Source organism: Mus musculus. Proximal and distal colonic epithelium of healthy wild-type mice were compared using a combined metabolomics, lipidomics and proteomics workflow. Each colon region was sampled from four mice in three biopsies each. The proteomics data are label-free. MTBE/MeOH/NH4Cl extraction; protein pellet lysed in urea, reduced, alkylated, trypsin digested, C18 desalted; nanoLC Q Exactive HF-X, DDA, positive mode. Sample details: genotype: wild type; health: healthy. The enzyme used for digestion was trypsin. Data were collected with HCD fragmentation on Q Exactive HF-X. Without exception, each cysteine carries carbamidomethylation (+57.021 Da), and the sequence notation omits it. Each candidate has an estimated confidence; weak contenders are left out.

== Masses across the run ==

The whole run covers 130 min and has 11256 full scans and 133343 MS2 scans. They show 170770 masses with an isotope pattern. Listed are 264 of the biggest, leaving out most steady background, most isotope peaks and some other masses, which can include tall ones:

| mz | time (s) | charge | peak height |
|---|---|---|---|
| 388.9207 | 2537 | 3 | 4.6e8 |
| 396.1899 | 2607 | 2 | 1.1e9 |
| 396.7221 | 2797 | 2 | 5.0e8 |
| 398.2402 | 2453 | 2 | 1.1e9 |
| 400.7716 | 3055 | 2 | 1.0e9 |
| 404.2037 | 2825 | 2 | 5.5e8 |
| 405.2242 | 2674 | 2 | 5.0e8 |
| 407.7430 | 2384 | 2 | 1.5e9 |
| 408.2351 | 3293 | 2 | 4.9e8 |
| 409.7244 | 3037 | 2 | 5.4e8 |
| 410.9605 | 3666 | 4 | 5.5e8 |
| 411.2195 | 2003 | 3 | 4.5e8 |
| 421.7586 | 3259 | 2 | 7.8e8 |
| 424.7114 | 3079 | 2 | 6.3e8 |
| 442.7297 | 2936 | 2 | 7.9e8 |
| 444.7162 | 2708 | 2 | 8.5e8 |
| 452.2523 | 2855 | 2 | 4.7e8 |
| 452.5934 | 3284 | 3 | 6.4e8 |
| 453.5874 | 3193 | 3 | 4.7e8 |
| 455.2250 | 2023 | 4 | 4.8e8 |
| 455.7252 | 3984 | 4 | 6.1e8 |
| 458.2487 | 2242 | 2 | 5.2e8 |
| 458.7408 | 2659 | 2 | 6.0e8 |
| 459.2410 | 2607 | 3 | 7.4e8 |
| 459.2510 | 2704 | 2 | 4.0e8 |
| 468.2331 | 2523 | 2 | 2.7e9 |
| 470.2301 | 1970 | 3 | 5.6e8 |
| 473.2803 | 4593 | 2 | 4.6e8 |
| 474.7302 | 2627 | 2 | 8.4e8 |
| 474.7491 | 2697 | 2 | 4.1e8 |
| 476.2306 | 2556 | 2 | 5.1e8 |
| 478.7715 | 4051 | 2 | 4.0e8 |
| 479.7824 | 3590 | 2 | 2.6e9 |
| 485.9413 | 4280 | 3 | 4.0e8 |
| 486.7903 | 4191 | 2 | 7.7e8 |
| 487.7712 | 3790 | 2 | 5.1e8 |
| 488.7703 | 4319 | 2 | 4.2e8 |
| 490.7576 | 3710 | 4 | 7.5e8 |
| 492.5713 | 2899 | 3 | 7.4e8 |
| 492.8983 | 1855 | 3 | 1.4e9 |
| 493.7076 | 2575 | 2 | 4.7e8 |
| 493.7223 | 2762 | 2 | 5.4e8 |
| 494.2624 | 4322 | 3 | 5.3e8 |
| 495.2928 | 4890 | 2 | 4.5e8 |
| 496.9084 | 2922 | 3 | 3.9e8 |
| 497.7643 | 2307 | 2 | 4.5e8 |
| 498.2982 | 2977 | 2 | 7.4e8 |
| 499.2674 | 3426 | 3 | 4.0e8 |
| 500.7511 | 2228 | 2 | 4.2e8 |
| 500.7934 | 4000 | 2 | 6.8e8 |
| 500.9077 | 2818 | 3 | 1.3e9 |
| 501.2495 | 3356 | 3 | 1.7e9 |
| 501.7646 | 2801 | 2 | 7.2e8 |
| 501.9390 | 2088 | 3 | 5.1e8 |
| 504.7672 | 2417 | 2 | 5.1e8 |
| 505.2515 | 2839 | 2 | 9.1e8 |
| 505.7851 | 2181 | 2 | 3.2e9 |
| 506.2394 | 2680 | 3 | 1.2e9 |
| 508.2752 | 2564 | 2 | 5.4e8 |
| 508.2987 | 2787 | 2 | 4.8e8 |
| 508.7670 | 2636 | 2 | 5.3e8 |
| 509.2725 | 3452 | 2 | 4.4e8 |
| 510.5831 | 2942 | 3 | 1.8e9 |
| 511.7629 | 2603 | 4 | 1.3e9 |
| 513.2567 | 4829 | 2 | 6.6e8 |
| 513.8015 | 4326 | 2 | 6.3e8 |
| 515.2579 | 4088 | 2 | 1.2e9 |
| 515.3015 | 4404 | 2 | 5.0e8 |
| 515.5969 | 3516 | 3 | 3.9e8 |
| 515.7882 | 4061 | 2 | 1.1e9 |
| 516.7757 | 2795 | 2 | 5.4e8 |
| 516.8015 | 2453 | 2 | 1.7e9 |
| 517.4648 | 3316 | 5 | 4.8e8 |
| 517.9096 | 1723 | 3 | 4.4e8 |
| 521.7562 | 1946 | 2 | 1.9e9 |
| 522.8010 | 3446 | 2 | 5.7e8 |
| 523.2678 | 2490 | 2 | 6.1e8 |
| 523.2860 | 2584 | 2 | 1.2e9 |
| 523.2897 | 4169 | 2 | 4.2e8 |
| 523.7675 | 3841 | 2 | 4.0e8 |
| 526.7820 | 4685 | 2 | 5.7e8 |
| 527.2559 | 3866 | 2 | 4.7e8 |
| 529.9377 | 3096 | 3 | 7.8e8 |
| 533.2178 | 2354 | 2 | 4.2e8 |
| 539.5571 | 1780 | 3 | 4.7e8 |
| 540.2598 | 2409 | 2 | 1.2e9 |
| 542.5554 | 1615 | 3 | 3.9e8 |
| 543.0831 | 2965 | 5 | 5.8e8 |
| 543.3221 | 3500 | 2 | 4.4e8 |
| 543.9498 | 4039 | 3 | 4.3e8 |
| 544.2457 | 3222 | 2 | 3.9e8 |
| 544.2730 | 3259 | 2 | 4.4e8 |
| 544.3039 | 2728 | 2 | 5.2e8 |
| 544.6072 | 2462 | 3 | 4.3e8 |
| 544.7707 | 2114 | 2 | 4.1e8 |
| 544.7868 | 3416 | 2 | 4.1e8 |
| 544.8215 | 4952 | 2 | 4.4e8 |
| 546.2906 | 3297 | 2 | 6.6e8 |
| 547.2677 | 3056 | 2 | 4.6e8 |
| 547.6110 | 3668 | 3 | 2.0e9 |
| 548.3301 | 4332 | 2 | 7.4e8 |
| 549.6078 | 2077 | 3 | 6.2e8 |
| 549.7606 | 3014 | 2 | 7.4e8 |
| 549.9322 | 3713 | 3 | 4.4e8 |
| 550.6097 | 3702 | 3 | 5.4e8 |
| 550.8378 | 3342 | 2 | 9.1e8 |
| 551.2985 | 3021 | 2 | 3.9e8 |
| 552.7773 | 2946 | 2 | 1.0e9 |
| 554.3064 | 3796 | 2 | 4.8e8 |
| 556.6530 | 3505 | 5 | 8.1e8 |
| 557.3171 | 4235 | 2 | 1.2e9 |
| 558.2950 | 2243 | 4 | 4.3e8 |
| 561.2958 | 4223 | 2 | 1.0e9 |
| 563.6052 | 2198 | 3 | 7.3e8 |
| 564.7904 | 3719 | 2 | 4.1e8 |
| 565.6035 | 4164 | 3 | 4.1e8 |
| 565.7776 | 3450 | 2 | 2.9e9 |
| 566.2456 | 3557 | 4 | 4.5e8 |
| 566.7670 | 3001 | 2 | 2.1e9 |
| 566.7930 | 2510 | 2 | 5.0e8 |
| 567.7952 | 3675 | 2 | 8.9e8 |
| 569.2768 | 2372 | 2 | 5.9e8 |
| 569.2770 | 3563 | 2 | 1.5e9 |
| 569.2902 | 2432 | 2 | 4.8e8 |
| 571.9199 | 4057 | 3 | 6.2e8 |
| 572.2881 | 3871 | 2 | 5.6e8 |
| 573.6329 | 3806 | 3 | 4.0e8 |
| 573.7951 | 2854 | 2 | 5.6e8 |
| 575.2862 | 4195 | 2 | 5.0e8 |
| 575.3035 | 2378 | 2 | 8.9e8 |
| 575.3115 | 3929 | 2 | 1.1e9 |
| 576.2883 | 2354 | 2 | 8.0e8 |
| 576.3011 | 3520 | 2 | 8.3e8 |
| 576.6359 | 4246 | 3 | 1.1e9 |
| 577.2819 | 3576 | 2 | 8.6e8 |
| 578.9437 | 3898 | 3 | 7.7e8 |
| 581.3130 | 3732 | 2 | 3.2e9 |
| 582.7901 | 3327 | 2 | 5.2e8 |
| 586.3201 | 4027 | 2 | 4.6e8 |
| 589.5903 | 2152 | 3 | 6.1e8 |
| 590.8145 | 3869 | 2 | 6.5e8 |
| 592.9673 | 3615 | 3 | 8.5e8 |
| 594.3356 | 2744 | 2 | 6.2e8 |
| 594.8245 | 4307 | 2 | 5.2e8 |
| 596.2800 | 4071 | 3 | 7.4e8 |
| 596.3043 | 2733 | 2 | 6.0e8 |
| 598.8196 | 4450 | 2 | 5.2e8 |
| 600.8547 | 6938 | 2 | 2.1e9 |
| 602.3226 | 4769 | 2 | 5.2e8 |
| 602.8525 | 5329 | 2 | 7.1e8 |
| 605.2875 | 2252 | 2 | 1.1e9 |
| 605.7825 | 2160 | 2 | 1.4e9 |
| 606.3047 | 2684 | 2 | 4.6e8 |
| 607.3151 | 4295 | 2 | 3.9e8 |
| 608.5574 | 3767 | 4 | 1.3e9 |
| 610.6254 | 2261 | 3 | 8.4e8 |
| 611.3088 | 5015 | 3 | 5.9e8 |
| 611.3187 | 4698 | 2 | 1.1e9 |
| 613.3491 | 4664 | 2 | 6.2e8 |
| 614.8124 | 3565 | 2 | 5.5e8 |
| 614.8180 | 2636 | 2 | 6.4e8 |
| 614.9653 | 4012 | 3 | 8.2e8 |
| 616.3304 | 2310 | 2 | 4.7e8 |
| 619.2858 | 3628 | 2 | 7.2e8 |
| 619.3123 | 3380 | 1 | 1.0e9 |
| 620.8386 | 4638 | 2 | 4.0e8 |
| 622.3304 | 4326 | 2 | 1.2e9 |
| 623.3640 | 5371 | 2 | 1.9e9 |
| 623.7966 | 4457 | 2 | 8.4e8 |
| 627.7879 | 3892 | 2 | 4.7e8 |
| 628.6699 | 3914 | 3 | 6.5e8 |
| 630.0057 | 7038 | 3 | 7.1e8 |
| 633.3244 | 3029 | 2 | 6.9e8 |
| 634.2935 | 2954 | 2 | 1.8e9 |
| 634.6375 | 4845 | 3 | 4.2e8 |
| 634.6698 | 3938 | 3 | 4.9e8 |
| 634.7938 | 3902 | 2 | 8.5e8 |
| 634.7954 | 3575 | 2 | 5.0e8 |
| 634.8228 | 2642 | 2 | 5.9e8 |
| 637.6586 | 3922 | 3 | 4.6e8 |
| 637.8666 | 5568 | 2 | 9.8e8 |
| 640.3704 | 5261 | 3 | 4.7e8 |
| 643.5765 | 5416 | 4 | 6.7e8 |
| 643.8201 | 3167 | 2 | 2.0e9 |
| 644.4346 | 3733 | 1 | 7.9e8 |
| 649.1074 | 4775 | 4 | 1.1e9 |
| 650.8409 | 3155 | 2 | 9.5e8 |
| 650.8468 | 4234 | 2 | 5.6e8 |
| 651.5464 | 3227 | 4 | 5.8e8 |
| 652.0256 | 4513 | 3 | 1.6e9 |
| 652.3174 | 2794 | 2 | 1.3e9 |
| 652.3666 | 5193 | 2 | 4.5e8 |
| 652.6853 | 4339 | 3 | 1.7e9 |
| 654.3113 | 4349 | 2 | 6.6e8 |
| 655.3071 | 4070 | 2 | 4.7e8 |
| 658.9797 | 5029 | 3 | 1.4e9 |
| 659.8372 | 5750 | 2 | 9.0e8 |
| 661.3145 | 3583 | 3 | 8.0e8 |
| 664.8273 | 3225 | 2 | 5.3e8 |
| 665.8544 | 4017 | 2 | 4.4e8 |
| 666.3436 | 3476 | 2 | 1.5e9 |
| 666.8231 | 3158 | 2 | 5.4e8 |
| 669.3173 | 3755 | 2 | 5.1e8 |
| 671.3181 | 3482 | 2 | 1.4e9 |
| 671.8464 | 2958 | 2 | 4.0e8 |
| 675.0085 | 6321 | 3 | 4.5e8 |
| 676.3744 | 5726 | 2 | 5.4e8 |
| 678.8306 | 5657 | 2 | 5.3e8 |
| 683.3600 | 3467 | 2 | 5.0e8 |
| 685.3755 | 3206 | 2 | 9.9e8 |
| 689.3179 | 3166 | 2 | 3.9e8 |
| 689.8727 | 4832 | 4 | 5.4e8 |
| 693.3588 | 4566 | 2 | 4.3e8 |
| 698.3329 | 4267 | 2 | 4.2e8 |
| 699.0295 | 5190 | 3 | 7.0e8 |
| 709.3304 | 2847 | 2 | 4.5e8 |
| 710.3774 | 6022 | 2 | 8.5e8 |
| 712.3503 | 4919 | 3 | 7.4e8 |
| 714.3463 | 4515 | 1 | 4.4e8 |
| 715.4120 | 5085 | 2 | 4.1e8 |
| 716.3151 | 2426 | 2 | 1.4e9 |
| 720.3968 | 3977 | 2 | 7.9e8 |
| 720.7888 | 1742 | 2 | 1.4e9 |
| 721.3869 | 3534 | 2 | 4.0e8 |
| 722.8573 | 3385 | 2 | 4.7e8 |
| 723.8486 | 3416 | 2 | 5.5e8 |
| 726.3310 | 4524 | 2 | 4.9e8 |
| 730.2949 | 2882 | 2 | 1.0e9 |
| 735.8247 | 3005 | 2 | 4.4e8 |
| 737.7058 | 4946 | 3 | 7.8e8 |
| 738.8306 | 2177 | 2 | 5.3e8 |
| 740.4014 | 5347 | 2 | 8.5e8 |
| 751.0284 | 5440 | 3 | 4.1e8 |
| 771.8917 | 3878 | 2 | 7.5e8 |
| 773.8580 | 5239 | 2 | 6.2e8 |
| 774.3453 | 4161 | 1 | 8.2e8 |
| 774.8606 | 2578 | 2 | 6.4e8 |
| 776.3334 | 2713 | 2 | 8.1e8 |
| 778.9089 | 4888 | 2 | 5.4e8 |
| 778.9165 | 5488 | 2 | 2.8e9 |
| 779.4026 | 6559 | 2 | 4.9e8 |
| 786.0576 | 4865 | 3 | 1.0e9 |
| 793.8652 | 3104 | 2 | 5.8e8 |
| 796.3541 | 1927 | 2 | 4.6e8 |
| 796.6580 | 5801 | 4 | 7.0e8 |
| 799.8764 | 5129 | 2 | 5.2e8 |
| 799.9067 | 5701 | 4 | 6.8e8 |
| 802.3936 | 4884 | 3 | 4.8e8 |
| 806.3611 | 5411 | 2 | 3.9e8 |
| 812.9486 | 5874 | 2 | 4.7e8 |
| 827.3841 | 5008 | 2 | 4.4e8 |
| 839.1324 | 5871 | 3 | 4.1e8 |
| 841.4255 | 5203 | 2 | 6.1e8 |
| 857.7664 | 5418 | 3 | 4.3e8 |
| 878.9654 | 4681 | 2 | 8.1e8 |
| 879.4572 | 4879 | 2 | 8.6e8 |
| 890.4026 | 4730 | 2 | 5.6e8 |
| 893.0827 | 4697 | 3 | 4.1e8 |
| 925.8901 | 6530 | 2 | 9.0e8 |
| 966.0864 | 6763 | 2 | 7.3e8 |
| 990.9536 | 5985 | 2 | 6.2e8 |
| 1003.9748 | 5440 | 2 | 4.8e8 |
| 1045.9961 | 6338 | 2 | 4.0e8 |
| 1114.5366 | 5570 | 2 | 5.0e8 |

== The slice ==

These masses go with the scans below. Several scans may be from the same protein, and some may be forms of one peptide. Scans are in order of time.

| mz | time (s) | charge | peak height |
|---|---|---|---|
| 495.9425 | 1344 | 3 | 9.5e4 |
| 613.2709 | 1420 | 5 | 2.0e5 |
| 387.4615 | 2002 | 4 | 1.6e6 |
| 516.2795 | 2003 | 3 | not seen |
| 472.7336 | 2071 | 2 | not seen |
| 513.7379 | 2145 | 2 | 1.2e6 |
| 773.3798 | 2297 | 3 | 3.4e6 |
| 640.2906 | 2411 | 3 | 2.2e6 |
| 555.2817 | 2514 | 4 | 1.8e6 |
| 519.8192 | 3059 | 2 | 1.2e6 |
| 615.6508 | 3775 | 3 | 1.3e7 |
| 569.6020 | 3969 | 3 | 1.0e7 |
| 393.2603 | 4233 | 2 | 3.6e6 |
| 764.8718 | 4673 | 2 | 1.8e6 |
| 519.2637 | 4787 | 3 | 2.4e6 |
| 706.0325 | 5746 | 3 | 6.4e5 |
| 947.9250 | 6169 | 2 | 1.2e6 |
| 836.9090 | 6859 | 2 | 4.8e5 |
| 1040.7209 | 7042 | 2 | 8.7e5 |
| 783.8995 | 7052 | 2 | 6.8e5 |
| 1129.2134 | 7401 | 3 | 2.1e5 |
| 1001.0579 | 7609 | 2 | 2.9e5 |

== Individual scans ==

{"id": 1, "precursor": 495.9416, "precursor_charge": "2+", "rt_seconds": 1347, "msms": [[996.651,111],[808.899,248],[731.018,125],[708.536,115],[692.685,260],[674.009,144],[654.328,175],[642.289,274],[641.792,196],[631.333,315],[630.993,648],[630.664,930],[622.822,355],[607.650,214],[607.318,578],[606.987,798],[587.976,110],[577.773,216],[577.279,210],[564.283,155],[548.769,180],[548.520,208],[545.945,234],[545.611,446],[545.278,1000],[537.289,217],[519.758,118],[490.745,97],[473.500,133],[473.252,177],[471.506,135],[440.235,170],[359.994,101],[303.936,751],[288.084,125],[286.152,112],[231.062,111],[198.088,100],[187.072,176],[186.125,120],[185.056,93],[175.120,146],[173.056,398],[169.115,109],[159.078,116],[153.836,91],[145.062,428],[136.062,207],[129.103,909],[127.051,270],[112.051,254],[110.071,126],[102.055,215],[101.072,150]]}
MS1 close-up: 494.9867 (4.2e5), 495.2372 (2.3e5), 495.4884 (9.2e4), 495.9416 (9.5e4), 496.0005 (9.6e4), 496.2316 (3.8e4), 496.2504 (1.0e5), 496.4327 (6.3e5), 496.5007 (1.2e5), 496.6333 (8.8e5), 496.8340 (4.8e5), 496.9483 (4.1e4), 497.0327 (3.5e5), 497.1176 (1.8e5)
Putative peptide: unidentified

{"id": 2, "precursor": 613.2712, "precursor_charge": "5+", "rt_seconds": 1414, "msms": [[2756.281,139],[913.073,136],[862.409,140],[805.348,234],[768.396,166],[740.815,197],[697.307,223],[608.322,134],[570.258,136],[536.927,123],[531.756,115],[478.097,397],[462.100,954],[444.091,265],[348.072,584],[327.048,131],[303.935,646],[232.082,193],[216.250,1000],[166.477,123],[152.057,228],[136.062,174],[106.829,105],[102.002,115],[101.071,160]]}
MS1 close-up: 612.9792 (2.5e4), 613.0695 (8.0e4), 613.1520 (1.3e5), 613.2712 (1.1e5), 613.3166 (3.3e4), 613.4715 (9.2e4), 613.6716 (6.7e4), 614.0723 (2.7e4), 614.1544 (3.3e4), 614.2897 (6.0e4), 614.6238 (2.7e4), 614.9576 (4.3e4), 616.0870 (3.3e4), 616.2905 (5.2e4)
Putative peptide: TEKHQSEQGNQGQESDSEAEGEDKAAGSK picked at isotope +1 (0.60)
Source protein: SPARC-like protein 1 (Sparcl1, P70663), if the peptide is right
Peak annotations: 531.756 is y11 2+; 697.307 is y14 2+; 740.815 is y15 2+; 805.348 is y16 2+; 570.258 is b10 2+; 101.071 is Imm-Q

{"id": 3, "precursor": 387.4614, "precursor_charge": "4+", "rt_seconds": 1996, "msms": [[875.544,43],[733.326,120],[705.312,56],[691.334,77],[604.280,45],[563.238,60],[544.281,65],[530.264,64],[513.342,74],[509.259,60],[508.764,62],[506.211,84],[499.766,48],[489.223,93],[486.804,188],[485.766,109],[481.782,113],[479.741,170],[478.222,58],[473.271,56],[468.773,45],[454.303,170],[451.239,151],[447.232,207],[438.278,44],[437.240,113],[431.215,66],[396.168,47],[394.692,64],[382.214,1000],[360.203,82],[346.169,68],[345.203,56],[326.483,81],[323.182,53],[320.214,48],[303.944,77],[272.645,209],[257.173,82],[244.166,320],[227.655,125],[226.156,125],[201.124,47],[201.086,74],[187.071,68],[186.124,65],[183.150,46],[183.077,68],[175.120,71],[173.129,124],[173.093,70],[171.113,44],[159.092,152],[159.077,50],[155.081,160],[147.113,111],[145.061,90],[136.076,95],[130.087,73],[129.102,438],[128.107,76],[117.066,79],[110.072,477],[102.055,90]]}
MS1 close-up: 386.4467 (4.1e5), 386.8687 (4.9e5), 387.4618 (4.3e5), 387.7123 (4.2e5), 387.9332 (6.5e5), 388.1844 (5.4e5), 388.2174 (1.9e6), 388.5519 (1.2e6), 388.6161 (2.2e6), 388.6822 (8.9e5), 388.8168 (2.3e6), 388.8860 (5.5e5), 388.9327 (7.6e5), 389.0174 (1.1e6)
Putative peptide: SGEAETPPKHPGVLK (0.90)
Source protein: BAG family molecular chaperone regulator 3 (Bag3, Q9JLV1)
Peak annotations: 147.113 is y1; 513.342 is y5; 257.173 is y5 2+; 875.544 is y8; 438.278 is y8 2+; 486.804 is y9 2+; 145.061 is b2; 129.102 is y1-H2O; 130.087 is y1-NH3; 117.066 is a2; 102.055 is Imm-E; 110.072 is Imm-H

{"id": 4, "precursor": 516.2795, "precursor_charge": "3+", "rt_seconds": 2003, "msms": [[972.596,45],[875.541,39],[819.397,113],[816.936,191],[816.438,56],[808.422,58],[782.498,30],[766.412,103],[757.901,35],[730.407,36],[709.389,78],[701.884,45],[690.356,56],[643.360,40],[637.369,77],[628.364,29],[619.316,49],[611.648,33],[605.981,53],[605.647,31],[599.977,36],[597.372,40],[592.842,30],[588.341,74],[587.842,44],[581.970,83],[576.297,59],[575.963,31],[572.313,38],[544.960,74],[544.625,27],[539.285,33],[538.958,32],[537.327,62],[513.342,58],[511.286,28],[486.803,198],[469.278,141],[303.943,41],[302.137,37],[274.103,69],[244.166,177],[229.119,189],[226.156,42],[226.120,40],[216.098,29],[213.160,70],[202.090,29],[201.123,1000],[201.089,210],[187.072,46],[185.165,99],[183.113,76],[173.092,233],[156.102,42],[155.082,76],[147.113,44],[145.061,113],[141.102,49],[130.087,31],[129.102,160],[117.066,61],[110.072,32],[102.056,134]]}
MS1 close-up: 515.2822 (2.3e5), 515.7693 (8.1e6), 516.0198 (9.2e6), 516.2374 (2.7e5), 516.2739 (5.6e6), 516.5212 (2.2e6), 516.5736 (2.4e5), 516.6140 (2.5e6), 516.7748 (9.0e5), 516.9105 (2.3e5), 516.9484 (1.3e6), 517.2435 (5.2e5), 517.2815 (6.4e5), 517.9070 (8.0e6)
The same neutral mass as scan 3, in a different charge state and at about the same time. Recurring here: that scan's b2, y1, y5, y8 and y9 2+.
Putative peptide: SGEAETPPKHPGVLK (0.99)
Source protein: BAG family molecular chaperone regulator 3 (Bag3, Q9JLV1)
Peak annotations: 147.113 is y1; 513.342 is y5; 875.541 is y8; 972.596 is y9; 486.803 is y9 2+; 537.327 is y10 2+; 637.369 is y12 2+; 701.884 is y13 2+; 730.407 is y14 2+; 145.061 is b2; 274.103 is b3; 129.102 is y1-H2O; 130.087 is y1-NH3; 592.842 is y11-H2O 2+; 628.364 is y12-H2O 2+; 117.066 is a2; 102.056 is Imm-E; 110.072 is Imm-H

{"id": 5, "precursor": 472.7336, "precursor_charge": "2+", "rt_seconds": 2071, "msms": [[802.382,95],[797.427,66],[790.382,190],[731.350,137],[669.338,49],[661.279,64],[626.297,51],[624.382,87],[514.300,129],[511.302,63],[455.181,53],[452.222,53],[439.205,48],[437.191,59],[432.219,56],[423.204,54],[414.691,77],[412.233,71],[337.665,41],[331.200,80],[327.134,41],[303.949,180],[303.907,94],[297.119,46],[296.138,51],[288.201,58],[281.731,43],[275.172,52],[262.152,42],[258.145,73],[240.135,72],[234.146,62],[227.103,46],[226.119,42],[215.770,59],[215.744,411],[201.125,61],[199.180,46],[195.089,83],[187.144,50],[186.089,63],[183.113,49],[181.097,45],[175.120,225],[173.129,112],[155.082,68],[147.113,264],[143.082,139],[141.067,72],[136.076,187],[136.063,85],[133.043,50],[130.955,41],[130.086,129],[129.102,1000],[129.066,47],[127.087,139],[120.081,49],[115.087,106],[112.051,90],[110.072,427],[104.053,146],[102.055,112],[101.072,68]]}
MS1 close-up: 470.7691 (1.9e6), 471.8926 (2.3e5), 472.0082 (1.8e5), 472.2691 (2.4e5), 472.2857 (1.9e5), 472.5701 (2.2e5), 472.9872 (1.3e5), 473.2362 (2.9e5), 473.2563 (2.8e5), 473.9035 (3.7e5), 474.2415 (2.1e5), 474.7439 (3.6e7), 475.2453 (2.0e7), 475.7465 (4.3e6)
Putative peptide: AAAGCPELR (0.90)
Source protein: F-box/LRR-repeat protein 8 (Fbxl8, Q8CIG9)
Peak annotations: 175.120 is y1; 288.201 is y2; 514.300 is y4; 337.665 is y5 2+; 731.350 is y6; 802.382 is y7; 143.082 is b2; 115.087 is a2; 102.055 is Imm-E; 133.043 is Imm-C(cam)

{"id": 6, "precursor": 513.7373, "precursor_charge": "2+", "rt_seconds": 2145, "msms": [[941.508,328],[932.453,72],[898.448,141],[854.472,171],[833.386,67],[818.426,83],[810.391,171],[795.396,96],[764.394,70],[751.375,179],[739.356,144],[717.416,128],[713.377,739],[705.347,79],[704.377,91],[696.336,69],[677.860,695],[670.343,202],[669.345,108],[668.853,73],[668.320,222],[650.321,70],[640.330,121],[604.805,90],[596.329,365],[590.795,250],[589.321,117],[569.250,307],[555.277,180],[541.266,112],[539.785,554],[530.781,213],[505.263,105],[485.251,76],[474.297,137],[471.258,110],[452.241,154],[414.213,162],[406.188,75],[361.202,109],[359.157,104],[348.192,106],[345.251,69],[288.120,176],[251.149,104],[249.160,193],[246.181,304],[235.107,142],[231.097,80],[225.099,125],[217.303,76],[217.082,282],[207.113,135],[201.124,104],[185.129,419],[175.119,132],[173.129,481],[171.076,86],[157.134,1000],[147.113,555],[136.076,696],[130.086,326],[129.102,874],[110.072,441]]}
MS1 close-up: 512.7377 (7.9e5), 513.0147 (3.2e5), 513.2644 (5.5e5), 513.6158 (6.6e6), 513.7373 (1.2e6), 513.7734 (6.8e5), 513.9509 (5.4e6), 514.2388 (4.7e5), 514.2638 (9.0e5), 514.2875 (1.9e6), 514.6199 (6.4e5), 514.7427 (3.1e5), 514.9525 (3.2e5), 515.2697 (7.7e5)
Putative peptide: TDAAVYACR (0.99)
Source protein: Sialoadhesin (Siglec1, Q62230)
Peak annotations: 175.119 is y1; 406.188 is y3; 569.250 is y4; 668.320 is y5; 739.356 is y6; 810.391 is y7; 217.082 is b2; 288.120 is b3; 359.157 is b4; 136.076 is Imm-Y
Another precursor seems to contribute: LAYLHSHKDEVVK [z=3] - 147.113 is y1; 185.129 is b2; 246.181 is y2; 345.251 is y3; 348.192 is b3; 589.321 is y5; 717.416 is y6; 854.472 is y7; 941.508 is y8

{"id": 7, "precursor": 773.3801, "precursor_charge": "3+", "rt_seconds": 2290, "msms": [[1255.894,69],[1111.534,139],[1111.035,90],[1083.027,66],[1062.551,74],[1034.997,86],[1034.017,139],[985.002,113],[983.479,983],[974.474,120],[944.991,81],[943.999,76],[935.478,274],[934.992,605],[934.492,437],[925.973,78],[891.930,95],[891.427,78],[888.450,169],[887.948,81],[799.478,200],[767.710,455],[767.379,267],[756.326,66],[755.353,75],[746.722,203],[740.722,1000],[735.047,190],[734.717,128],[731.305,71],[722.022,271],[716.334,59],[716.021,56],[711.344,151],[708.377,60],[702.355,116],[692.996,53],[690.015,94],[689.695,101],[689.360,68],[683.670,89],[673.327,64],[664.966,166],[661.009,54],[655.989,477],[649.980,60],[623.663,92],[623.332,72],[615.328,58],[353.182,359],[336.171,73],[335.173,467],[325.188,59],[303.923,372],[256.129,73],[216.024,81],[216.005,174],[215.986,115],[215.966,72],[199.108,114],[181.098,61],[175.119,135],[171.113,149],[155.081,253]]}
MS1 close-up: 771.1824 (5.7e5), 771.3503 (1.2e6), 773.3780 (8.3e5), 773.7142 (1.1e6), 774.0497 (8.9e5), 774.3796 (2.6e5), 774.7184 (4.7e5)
Putative peptide: PGPTPSGTNVGSSGRS(ph)PSKAVAAR (0.70) / PGPTPSGTNVGSS(ph)GRSPSKAVAAR (0.05) / PGPTPSGTNVGS(ph)SGRSPSKAVAAR (0.05) / PGPTPS(ph)GTNVGSSGRSPSKAVAAR (0.05)
Localization is not certain.
Source protein: Protein transport protein Sec61 subunit beta (Sec61b, Q9CQS8)
Peak annotations, taking the likeliest candidate: 175.119 is y1; 799.478 is y8; 983.479 is y20 2+; 722.022 is y22 3+; 1111.035 is y23 2+; 155.081 is b2; 353.182 is b4; 934.492 is y20-H3PO4 2+; 974.474 is y20-H2O 2+; 335.173 is b4-H2O; 711.344 is b16-H3PO4 2+; 325.188 is a4; 740.722 is p-H3PO4 3+; 767.379 is p-H2O 3+; 767.710 is p-NH3 3+; 171.113 is AV internal; 181.098 is PT-H2O internal; 199.108 is PT internal; 256.129 is GPT internal; 934.992 is y20-H3PO4 2+ M+1; 1111.534 is y23 2+ M+1

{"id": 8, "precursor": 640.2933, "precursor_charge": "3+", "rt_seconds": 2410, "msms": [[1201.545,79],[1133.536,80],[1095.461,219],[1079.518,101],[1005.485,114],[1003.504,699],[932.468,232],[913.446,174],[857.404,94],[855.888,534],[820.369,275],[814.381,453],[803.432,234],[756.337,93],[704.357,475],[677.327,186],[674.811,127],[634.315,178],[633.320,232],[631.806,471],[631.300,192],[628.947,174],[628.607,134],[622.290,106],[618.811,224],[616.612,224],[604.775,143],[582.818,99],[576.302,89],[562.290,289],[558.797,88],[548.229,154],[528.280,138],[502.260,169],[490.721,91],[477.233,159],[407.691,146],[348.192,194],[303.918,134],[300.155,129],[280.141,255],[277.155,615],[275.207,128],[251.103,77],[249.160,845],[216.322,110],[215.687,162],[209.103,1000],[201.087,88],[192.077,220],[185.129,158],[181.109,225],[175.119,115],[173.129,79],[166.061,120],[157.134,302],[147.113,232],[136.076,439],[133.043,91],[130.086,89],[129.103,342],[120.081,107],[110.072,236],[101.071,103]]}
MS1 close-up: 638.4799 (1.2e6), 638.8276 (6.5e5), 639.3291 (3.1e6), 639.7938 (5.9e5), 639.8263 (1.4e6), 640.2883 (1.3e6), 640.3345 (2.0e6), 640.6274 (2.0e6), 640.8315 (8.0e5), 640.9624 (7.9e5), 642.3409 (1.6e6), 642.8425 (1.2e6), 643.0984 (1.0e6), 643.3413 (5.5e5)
Putative peptide: AHAGAYFCQVHDTQGTR (0.99)
Source protein: Sialoadhesin (Siglec1, Q62230)
Peak annotations: 175.119 is y1; 562.290 is y5; 677.327 is y6; 814.381 is y7; 407.691 is y7 2+; 913.446 is y8; 1201.545 is y10; 674.811 is y11 2+; 756.337 is y12 2+; 820.369 is y14 2+; 855.888 is y15 2+; 616.612 is y16 3+; 209.103 is b2; 280.141 is b3; 181.109 is a2; 101.071 is Imm-Q; 110.072 is Imm-H; 120.081 is Imm-F; 133.043 is Imm-C(cam); 136.076 is Imm-Y
Another precursor seems to contribute: YLAEVAAGDDKK [z=2] - 147.113 is y1; 275.207 is y2; 277.155 is b2; 348.192 is b3; 477.233 is b4; 576.302 is b5; 633.320 is y6; 704.357 is y7; 932.468 is y9; 1003.504 is y10

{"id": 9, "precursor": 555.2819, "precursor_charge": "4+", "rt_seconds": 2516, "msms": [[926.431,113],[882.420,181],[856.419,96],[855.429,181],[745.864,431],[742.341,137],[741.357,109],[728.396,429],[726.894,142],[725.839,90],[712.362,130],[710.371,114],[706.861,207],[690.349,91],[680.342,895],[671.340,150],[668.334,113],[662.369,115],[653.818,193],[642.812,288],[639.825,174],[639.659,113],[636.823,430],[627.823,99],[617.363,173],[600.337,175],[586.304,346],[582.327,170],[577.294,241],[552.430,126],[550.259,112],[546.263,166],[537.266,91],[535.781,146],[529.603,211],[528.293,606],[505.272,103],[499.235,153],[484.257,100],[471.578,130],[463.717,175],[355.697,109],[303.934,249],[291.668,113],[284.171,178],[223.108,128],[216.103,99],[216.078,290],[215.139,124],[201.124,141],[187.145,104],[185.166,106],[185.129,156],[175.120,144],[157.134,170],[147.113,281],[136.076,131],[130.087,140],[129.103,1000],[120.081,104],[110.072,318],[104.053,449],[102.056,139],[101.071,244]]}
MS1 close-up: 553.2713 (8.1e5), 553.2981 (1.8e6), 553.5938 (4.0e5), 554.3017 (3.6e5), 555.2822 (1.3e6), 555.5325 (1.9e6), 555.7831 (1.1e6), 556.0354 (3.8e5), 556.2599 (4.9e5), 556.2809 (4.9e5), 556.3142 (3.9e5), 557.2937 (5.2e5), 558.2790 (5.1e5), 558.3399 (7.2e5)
Putative peptide: KLQETQMSTTSKLEEAEHK (0.99)
Source protein: Homeobox protein cut-like 1 (Cux1, P53564)
Peak annotations: 147.113 is y1; 284.171 is y2; 484.257 is y4; 742.341 is y6; 855.429 is y7; 535.781 is y9 2+; 586.304 is y10 2+; 636.823 is y11 2+; 680.342 is y12 2+; 745.864 is y13 2+; 600.337 is b5; 728.396 is b6; 129.103 is y1-H2O; 130.087 is y1-NH3; 577.294 is y10-H2O 2+; 627.823 is y11-H2O 2+; 671.340 is y12-H2O 2+; 582.327 is b5-H2O; 291.668 is b5-H2O 2+; 355.697 is b6-H2O 2+; 101.071 is Imm-Q; 102.056 is Imm-E; 104.053 is Imm-M; 110.072 is Imm-H

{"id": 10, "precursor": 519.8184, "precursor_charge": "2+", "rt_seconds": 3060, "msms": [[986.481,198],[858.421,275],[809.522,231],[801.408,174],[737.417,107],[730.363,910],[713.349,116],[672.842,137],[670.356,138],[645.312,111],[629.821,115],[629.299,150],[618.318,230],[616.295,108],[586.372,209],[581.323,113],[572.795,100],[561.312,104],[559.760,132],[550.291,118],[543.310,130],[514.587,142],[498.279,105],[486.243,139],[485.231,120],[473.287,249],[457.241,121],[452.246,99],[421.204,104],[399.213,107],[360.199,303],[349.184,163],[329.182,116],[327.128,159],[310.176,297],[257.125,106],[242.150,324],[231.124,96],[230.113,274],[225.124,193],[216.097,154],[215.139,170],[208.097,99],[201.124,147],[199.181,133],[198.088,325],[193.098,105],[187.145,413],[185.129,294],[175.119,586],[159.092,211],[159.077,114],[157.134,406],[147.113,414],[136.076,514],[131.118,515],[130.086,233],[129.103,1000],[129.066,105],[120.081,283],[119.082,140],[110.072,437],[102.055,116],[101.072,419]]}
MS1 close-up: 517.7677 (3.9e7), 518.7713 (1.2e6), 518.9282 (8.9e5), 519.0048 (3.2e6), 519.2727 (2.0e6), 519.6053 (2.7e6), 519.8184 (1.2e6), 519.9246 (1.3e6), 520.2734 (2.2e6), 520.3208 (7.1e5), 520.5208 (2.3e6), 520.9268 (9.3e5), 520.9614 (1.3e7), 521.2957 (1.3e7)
Putative peptide: TQTLVIHVK (0.90)
Source protein: Synaptotagmin-like protein 4 (Sytl4, Q9R0Q1)
Peak annotations: 147.113 is y1; 809.522 is y7; 230.113 is b2; 543.310 is b5; 129.103 is y1-H2O; 130.086 is y1-NH3; 101.072 is Imm-Q; 110.072 is Imm-H
Another precursor seems to contribute: LQGSALQQPFHSSR [z=3] - 175.119 is y1; 242.150 is b2; 349.184 is y3; 457.241 is b5; 486.243 is y4; 730.363 is y6; 858.421 is y7; 986.481 is y8

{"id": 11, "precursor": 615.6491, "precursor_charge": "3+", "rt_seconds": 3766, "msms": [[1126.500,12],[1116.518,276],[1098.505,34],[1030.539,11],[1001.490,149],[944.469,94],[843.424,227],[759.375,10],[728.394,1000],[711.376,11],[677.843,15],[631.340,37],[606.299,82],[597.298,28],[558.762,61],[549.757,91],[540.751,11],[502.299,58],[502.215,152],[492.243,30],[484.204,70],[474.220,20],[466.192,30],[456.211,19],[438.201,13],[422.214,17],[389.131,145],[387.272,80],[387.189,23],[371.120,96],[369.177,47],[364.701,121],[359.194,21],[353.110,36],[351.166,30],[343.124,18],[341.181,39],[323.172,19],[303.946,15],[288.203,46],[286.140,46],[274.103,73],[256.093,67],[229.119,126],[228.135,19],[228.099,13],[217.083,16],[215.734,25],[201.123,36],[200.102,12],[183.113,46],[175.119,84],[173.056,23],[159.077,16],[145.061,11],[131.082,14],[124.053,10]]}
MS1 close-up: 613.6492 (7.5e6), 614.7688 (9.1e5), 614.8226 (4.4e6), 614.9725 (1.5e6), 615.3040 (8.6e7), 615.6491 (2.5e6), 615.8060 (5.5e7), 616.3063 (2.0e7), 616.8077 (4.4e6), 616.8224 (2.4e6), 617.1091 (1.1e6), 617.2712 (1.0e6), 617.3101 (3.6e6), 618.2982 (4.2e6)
Putative peptide: KESQLQEADSQVDLVR (0.90)
Source protein: Rho GTPase-activating protein 26 (Arhgap26, Q6ZQ82)
Peak annotations: 175.119 is y1; 387.272 is y3; 502.299 is y4; 843.424 is b7; 422.214 is b7 2+; 1116.518 is b10; 558.762 is b10 2+; 456.211 is b4-NH3; 1098.505 is b10-H2O; 549.757 is b10-H2O 2+; 256.093 is ADS-H2O internal; 274.103 is ADS internal

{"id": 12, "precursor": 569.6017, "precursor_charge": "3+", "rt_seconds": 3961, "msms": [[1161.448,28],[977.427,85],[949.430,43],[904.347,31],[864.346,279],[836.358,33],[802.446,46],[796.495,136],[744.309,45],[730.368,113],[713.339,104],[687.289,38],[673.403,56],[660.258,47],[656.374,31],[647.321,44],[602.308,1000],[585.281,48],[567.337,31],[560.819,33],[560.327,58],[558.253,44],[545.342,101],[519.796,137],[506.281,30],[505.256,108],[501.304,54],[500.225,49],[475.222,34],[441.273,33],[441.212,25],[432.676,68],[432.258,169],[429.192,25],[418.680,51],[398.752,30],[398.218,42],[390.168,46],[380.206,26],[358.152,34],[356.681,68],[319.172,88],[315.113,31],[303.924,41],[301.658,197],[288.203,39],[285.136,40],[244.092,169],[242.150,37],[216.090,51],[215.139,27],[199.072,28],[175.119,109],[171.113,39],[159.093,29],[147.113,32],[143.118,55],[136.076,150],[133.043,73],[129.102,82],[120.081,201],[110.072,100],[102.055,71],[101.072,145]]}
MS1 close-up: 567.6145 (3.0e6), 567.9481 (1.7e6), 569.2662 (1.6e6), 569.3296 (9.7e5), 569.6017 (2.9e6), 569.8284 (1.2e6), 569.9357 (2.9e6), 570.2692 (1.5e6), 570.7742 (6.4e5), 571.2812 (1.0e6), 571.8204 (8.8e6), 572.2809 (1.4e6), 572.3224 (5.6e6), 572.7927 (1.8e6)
Putative peptide: YGHAACFGLQPGCLR (0.99)
Source protein: Thimet oligopeptidase (Thop1, Q8C1A5)
Peak annotations: 175.119 is y1; 288.203 is y2; 505.256 is y4; 602.308 is y5; 301.658 is y5 2+; 730.368 is y6; 358.152 is b3; 429.192 is b4; 500.225 is b5; 660.258 is b6; 864.346 is b8; 432.676 is b8 2+; 977.427 is b9; 585.281 is y5-NH3; 713.339 is y6-NH3; 949.430 is a9; 143.118 is GL-CO internal; 171.113 is GL internal; 242.150 is LQ internal; 315.113 is PGC internal; 101.072 is Imm-Q; 110.072 is Imm-H; 120.081 is Imm-F; 133.043 is Imm-C(cam); 136.076 is Imm-Y

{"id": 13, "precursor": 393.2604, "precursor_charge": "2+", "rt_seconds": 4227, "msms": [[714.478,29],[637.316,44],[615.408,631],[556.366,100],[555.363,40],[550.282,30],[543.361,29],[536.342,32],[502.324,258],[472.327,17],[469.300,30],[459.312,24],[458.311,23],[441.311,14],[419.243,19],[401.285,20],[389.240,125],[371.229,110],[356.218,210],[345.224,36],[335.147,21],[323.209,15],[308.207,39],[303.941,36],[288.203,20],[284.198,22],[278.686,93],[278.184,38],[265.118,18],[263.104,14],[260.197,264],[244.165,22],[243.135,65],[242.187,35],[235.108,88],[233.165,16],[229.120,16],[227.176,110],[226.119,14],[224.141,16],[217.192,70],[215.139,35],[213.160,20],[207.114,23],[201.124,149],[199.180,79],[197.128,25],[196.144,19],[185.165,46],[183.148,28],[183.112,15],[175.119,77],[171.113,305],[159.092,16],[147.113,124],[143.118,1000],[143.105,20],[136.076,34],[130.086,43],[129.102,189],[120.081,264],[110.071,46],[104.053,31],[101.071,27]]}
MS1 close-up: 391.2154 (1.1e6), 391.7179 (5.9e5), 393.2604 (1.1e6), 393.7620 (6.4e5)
Putative peptide: AVILELK (0.90)
Source protein: Thimet oligopeptidase (Thop1, Q8C1A5)
Peak annotations: 147.113 is y1; 260.197 is y2; 389.240 is y3; 502.324 is y4; 615.408 is y5; 308.207 is y5 2+; 714.478 is y6; 171.113 is b2; 284.198 is b3; 129.102 is y1-H2O; 130.086 is y1-NH3; 242.187 is y2-H2O; 371.229 is y3-H2O; 143.118 is a2; 185.165 is VI-CO internal; 199.180 is IL-CO internal; 213.160 is VI internal; 215.139 is LE-CO internal; 227.176 is IL internal; 243.135 is LE internal; 356.218 is ILE internal; 469.300 is ILEL internal

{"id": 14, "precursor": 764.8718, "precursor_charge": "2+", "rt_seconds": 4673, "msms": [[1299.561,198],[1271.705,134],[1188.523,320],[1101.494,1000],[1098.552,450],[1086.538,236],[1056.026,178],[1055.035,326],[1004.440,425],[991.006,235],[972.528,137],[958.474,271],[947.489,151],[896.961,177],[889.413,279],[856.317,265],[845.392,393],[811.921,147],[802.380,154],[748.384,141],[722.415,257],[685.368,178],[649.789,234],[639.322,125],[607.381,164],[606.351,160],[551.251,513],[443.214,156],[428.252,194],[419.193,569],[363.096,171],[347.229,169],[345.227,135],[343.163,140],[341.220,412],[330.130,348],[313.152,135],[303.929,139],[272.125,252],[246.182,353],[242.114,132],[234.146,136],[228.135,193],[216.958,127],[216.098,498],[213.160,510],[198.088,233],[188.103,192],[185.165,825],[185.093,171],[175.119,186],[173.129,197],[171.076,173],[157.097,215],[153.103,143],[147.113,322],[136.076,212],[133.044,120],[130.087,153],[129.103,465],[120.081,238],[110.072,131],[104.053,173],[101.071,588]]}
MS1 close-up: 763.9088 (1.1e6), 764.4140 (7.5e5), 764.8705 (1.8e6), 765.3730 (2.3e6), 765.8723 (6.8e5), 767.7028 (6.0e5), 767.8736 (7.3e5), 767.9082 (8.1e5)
Putative peptide: DDVIQICGPADGIR (0.90)
Source protein: Alpha-globin transcription factor CP2 (Tfcp2, Q9ERA0)
Peak annotations: 175.119 is y1; 345.227 is y3; 685.368 is y7; 845.392 is y8; 958.474 is y9; 1086.538 is y10; 330.130 is b3; 443.214 is b4; 101.071 is Imm-Q; 133.044 is Imm-C(cam)

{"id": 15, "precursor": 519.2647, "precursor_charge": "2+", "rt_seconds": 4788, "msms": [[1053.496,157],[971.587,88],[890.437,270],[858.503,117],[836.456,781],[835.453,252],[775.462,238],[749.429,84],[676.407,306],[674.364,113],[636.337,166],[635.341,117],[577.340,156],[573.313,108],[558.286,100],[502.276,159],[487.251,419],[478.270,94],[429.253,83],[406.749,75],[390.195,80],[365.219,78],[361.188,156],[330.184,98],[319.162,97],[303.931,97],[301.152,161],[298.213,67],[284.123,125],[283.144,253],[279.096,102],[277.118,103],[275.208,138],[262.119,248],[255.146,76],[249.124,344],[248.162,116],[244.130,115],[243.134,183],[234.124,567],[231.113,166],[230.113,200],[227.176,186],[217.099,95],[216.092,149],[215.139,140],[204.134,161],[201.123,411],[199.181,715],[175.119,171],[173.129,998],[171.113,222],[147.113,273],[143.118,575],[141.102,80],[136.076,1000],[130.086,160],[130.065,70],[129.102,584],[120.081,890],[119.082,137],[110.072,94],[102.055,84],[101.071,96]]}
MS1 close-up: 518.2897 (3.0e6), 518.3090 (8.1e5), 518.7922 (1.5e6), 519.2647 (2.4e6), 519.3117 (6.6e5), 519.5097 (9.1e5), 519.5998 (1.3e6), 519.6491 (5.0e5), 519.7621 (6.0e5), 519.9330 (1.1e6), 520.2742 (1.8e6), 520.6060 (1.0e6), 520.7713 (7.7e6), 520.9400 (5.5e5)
Putative peptide: no peptide assigned

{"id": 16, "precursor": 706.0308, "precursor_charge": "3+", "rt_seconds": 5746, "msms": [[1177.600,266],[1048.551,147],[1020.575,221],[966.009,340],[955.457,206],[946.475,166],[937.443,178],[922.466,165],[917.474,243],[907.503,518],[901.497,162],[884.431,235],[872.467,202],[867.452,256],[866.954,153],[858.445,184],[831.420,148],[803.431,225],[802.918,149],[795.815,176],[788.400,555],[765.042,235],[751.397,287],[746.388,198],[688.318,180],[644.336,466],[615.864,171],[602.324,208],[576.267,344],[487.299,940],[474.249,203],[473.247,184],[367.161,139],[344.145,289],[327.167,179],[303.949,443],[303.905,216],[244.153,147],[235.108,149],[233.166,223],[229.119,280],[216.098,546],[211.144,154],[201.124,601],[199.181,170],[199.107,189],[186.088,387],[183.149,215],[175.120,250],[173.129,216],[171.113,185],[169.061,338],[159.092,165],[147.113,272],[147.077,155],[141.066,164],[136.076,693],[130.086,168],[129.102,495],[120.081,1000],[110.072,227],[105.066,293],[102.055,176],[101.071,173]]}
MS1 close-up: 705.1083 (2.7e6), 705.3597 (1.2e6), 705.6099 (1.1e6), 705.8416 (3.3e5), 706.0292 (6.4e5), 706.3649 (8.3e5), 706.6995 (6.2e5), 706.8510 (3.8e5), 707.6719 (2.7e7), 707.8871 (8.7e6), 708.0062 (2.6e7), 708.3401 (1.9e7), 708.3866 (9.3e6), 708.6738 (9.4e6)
Putative peptide: ANPTQLNTVEFLWDPSKR (0.99)
Source protein: Alpha-globin transcription factor CP2 (Tfcp2, Q9ERA0)
Peak annotations: 175.120 is y1; 487.299 is y4; 244.153 is y4 2+; 602.324 is y5; 788.400 is y6; 901.497 is y7; 1048.551 is y8; 1177.600 is y9; 746.388 is y12 2+; 802.918 is y13 2+; 866.954 is y14 2+; 917.474 is y15 2+; 966.009 is y16 2+; 644.336 is y16 3+; 186.088 is b2; 858.445 is y14-NH3 2+; 169.061 is b2-NH3; 367.161 is b4-NH3; 922.466 is b9-NH3; 327.167 is PTQ internal; 101.071 is Imm-Q; 102.055 is Imm-E; 120.081 is Imm-F; 159.092 is Imm-W; 867.452 is y14 2+ M+1

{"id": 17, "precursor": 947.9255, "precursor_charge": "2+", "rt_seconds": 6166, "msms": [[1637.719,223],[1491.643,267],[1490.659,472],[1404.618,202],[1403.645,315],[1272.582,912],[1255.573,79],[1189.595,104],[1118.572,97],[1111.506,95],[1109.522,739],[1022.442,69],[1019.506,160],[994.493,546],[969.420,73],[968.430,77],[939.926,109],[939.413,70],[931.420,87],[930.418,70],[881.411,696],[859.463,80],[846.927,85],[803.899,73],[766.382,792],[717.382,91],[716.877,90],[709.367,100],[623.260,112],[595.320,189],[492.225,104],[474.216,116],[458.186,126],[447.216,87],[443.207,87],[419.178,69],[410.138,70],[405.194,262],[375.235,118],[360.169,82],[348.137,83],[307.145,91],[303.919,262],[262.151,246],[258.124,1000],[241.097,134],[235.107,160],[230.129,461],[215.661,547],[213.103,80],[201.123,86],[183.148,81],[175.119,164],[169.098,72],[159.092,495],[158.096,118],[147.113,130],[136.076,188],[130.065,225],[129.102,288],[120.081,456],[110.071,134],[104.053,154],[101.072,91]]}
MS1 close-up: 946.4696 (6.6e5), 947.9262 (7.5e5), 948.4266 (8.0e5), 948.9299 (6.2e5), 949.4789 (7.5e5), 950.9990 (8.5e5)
Putative peptide: WAFSMYDLDGNGYISR (0.99)
Source protein: Hippocalcin-like protein 1 (Hpcal1, P62748) (or a close relative)
Peak annotations: 175.119 is y1; 262.151 is y2; 375.235 is y3; 595.320 is y5; 709.367 is y6; 766.382 is y7; 881.411 is y8; 994.493 is y9; 1109.522 is y10; 1272.582 is y11; 1490.659 is y13; 1637.719 is y14; 258.124 is b2; 405.194 is b3; 492.225 is b4; 623.260 is b5; 1255.573 is y11-NH3; 474.216 is b4-H2O; 230.129 is a2; 939.413 is p-NH3 2+; 201.123 is IS internal; 235.107 is FS internal; 410.138 is MYD internal; 104.053 is Imm-M; 120.081 is Imm-F; 136.076 is Imm-Y; 159.092 is Imm-W

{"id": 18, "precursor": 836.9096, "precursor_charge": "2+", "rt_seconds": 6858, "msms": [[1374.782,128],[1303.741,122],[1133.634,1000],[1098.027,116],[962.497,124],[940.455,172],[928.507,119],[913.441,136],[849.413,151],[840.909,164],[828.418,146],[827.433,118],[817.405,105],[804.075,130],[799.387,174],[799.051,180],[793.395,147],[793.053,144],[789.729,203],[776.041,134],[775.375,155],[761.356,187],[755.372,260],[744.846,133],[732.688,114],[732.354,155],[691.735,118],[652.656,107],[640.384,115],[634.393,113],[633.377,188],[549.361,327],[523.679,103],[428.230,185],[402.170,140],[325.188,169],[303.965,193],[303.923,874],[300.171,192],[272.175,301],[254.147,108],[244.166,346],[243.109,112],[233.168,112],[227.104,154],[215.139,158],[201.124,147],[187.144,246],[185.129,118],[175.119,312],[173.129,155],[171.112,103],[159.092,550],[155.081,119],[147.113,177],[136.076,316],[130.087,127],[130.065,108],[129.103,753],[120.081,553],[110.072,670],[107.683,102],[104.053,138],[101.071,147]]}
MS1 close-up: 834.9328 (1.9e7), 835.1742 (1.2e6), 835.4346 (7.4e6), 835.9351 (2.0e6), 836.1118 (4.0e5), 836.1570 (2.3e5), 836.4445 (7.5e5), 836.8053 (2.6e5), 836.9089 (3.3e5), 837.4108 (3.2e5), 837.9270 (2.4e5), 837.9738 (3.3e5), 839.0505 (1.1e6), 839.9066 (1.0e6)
Putative peptide: not identified

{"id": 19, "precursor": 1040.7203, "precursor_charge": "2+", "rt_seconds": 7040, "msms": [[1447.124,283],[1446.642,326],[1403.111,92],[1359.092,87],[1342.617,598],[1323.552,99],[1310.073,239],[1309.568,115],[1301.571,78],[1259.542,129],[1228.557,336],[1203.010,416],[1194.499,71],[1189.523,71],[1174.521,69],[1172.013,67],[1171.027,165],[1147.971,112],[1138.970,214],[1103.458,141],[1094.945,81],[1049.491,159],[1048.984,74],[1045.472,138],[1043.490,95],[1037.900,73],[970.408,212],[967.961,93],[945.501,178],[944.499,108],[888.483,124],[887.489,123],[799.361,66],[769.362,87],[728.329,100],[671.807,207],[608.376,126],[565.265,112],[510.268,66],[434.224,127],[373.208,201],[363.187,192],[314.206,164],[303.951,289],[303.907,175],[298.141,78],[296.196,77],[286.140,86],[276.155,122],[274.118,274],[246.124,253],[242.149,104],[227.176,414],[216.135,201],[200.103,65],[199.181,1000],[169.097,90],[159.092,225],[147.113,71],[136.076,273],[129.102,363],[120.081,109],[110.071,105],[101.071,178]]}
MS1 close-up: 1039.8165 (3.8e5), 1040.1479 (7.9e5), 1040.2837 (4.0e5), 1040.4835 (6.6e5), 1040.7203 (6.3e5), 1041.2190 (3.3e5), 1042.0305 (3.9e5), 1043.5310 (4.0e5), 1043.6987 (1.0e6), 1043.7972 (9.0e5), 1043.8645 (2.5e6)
Putative peptide: unassigned
Part of the spectrum fits: LISWYDNEYGYSNRVVDLMAYMASKE [z=3] - 227.176 is b2; 276.155 is y2; 314.206 is b3; 363.187 is y3; 434.224 is y4; 565.265 is y5; 728.329 is y6; 799.361 is y7; 1043.490 is y9

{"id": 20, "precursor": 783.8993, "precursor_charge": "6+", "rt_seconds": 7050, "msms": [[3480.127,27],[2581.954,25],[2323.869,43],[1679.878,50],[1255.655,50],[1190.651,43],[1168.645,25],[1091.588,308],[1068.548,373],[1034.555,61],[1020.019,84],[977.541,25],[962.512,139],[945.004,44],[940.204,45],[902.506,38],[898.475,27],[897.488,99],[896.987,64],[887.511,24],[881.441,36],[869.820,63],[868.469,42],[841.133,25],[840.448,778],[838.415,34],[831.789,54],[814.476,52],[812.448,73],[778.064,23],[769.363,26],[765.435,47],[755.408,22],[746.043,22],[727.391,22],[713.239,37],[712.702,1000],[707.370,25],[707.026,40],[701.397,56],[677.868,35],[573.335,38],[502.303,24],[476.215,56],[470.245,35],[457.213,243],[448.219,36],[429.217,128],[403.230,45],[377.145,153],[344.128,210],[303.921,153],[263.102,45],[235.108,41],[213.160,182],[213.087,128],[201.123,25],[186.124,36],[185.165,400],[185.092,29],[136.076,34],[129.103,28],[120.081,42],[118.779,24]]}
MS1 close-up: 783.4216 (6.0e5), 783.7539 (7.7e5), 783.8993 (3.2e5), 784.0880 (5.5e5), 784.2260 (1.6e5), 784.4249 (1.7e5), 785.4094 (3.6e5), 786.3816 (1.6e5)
Putative peptide: no reliable match

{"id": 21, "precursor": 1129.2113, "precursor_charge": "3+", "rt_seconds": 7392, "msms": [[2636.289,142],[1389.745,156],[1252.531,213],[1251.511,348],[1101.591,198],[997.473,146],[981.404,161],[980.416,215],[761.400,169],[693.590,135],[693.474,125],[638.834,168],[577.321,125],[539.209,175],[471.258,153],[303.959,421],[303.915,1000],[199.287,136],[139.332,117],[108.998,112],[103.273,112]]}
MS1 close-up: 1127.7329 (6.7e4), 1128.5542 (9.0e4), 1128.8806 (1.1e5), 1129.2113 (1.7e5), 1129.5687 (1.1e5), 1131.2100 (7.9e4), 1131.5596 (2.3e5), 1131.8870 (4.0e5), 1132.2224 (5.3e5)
Putative peptide: SALQAIGVEAHQAIMIGDDIVGDVGGAQQCGM(ox)R picked at isotope +2 (0.60)
Source protein: Phospholysine phosphohistidine inorganic pyrophosphate phosphatase (Lhpp, Q9D7I5), if the peptide is right
Peak annotations: 539.209 is y4; 980.416 is y9; 1251.511 is y12; 471.258 is b5; 638.834 is b13 2+; 1389.745 is b14

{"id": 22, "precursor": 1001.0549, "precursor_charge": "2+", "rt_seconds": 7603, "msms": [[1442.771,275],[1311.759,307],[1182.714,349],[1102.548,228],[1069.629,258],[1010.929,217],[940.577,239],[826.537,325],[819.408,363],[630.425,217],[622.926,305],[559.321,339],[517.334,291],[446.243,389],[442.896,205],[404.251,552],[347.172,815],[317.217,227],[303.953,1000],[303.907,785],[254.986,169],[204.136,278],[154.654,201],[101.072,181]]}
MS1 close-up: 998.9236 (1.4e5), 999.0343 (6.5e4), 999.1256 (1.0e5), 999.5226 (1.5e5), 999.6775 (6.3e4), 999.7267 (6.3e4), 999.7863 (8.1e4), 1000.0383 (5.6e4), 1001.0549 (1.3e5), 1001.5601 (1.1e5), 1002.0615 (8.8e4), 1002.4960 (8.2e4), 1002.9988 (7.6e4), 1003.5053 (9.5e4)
Putative peptide: AFQVLMELENPVLISLGK (0.99)
Source protein: Phospholysine phosphohistidine inorganic pyrophosphate phosphatase (Lhpp, Q9D7I5)
Peak annotations: 204.136 is y2; 317.217 is y3; 404.251 is y4; 517.334 is y5; 630.425 is y6; 826.537 is y8; 940.577 is y9; 1069.629 is y10; 1182.714 is y11; 1311.759 is y12; 1442.771 is y13; 347.172 is b3; 446.243 is b4; 559.321 is b5; 819.408 is b7; 101.072 is Imm-Q

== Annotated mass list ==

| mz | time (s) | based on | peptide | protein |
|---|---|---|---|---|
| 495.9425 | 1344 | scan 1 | unlabelled | - |
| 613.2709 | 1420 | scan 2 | TEKHQSEQGNQGQESDSEAEGEDKAAGSK picked at isotope +1 (uncertain) | Sparcl1, if the peptide is right |
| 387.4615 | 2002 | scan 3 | SGEAETPPKHPGVLK | Bag3 |
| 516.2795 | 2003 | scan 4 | SGEAETPPKHPGVLK | Bag3 |
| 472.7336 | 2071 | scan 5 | AAAGCPELR | Fbxl8 |
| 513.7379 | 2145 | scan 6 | TDAAVYACR | Siglec1 |
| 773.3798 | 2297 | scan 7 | PGPTPSGTNVGSSGRS(ph)PSKAVAAR (site uncertain) | Sec61b |
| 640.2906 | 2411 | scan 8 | AHAGAYFCQVHDTQGTR | Siglec1 |
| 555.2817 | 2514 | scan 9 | KLQETQMSTTSKLEEAEHK | Cux1 |
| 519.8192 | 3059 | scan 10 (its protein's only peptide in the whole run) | TQTLVIHVK | Sytl4 (rests on one peptide) |
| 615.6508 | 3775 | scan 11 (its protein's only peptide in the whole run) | KESQLQEADSQVDLVR | Arhgap26 (rests on one peptide) |
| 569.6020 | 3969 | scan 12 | YGHAACFGLQPGCLR | Thop1 |
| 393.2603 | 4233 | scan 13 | AVILELK | Thop1 |
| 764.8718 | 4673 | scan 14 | DDVIQICGPADGIR | Tfcp2 |
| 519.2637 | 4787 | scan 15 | unlabelled | - |
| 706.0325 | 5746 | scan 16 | ANPTQLNTVEFLWDPSKR | Tfcp2 |
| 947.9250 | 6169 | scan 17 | WAFSMYDLDGNGYISR | Hpcal1 (or a close relative) |
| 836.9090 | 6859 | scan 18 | unlabelled | - |
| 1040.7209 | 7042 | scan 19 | unlabelled | - |
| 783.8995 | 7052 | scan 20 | unlabelled | - |
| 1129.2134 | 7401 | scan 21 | SALQAIGVEAHQAIMIGDDIVGDVGGAQQCGM(ox)R picked at isotope +2 (uncertain) | Lhpp, if the peptide is right |
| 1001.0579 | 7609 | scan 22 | AFQVLMELENPVLISLGK | Lhpp |

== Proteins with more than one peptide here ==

- Scans 6 and 8: 2 peptides of Sialoadhesin (Siglec1, Q62230). These scans cover residues 763-771 and 1313-1329 of its 1695 residues.
- Scans 12 and 13: 2 peptides of Thimet oligopeptidase (Thop1, Q8C1A5). These scans cover residues 311-317 and 422-436 of its 687 residues.
- Scans 14 and 16: 2 peptides of Alpha-globin transcription factor CP2 (Tfcp2, Q9ERA0). These scans cover residues 165-182 and 363-376 of its 502 residues.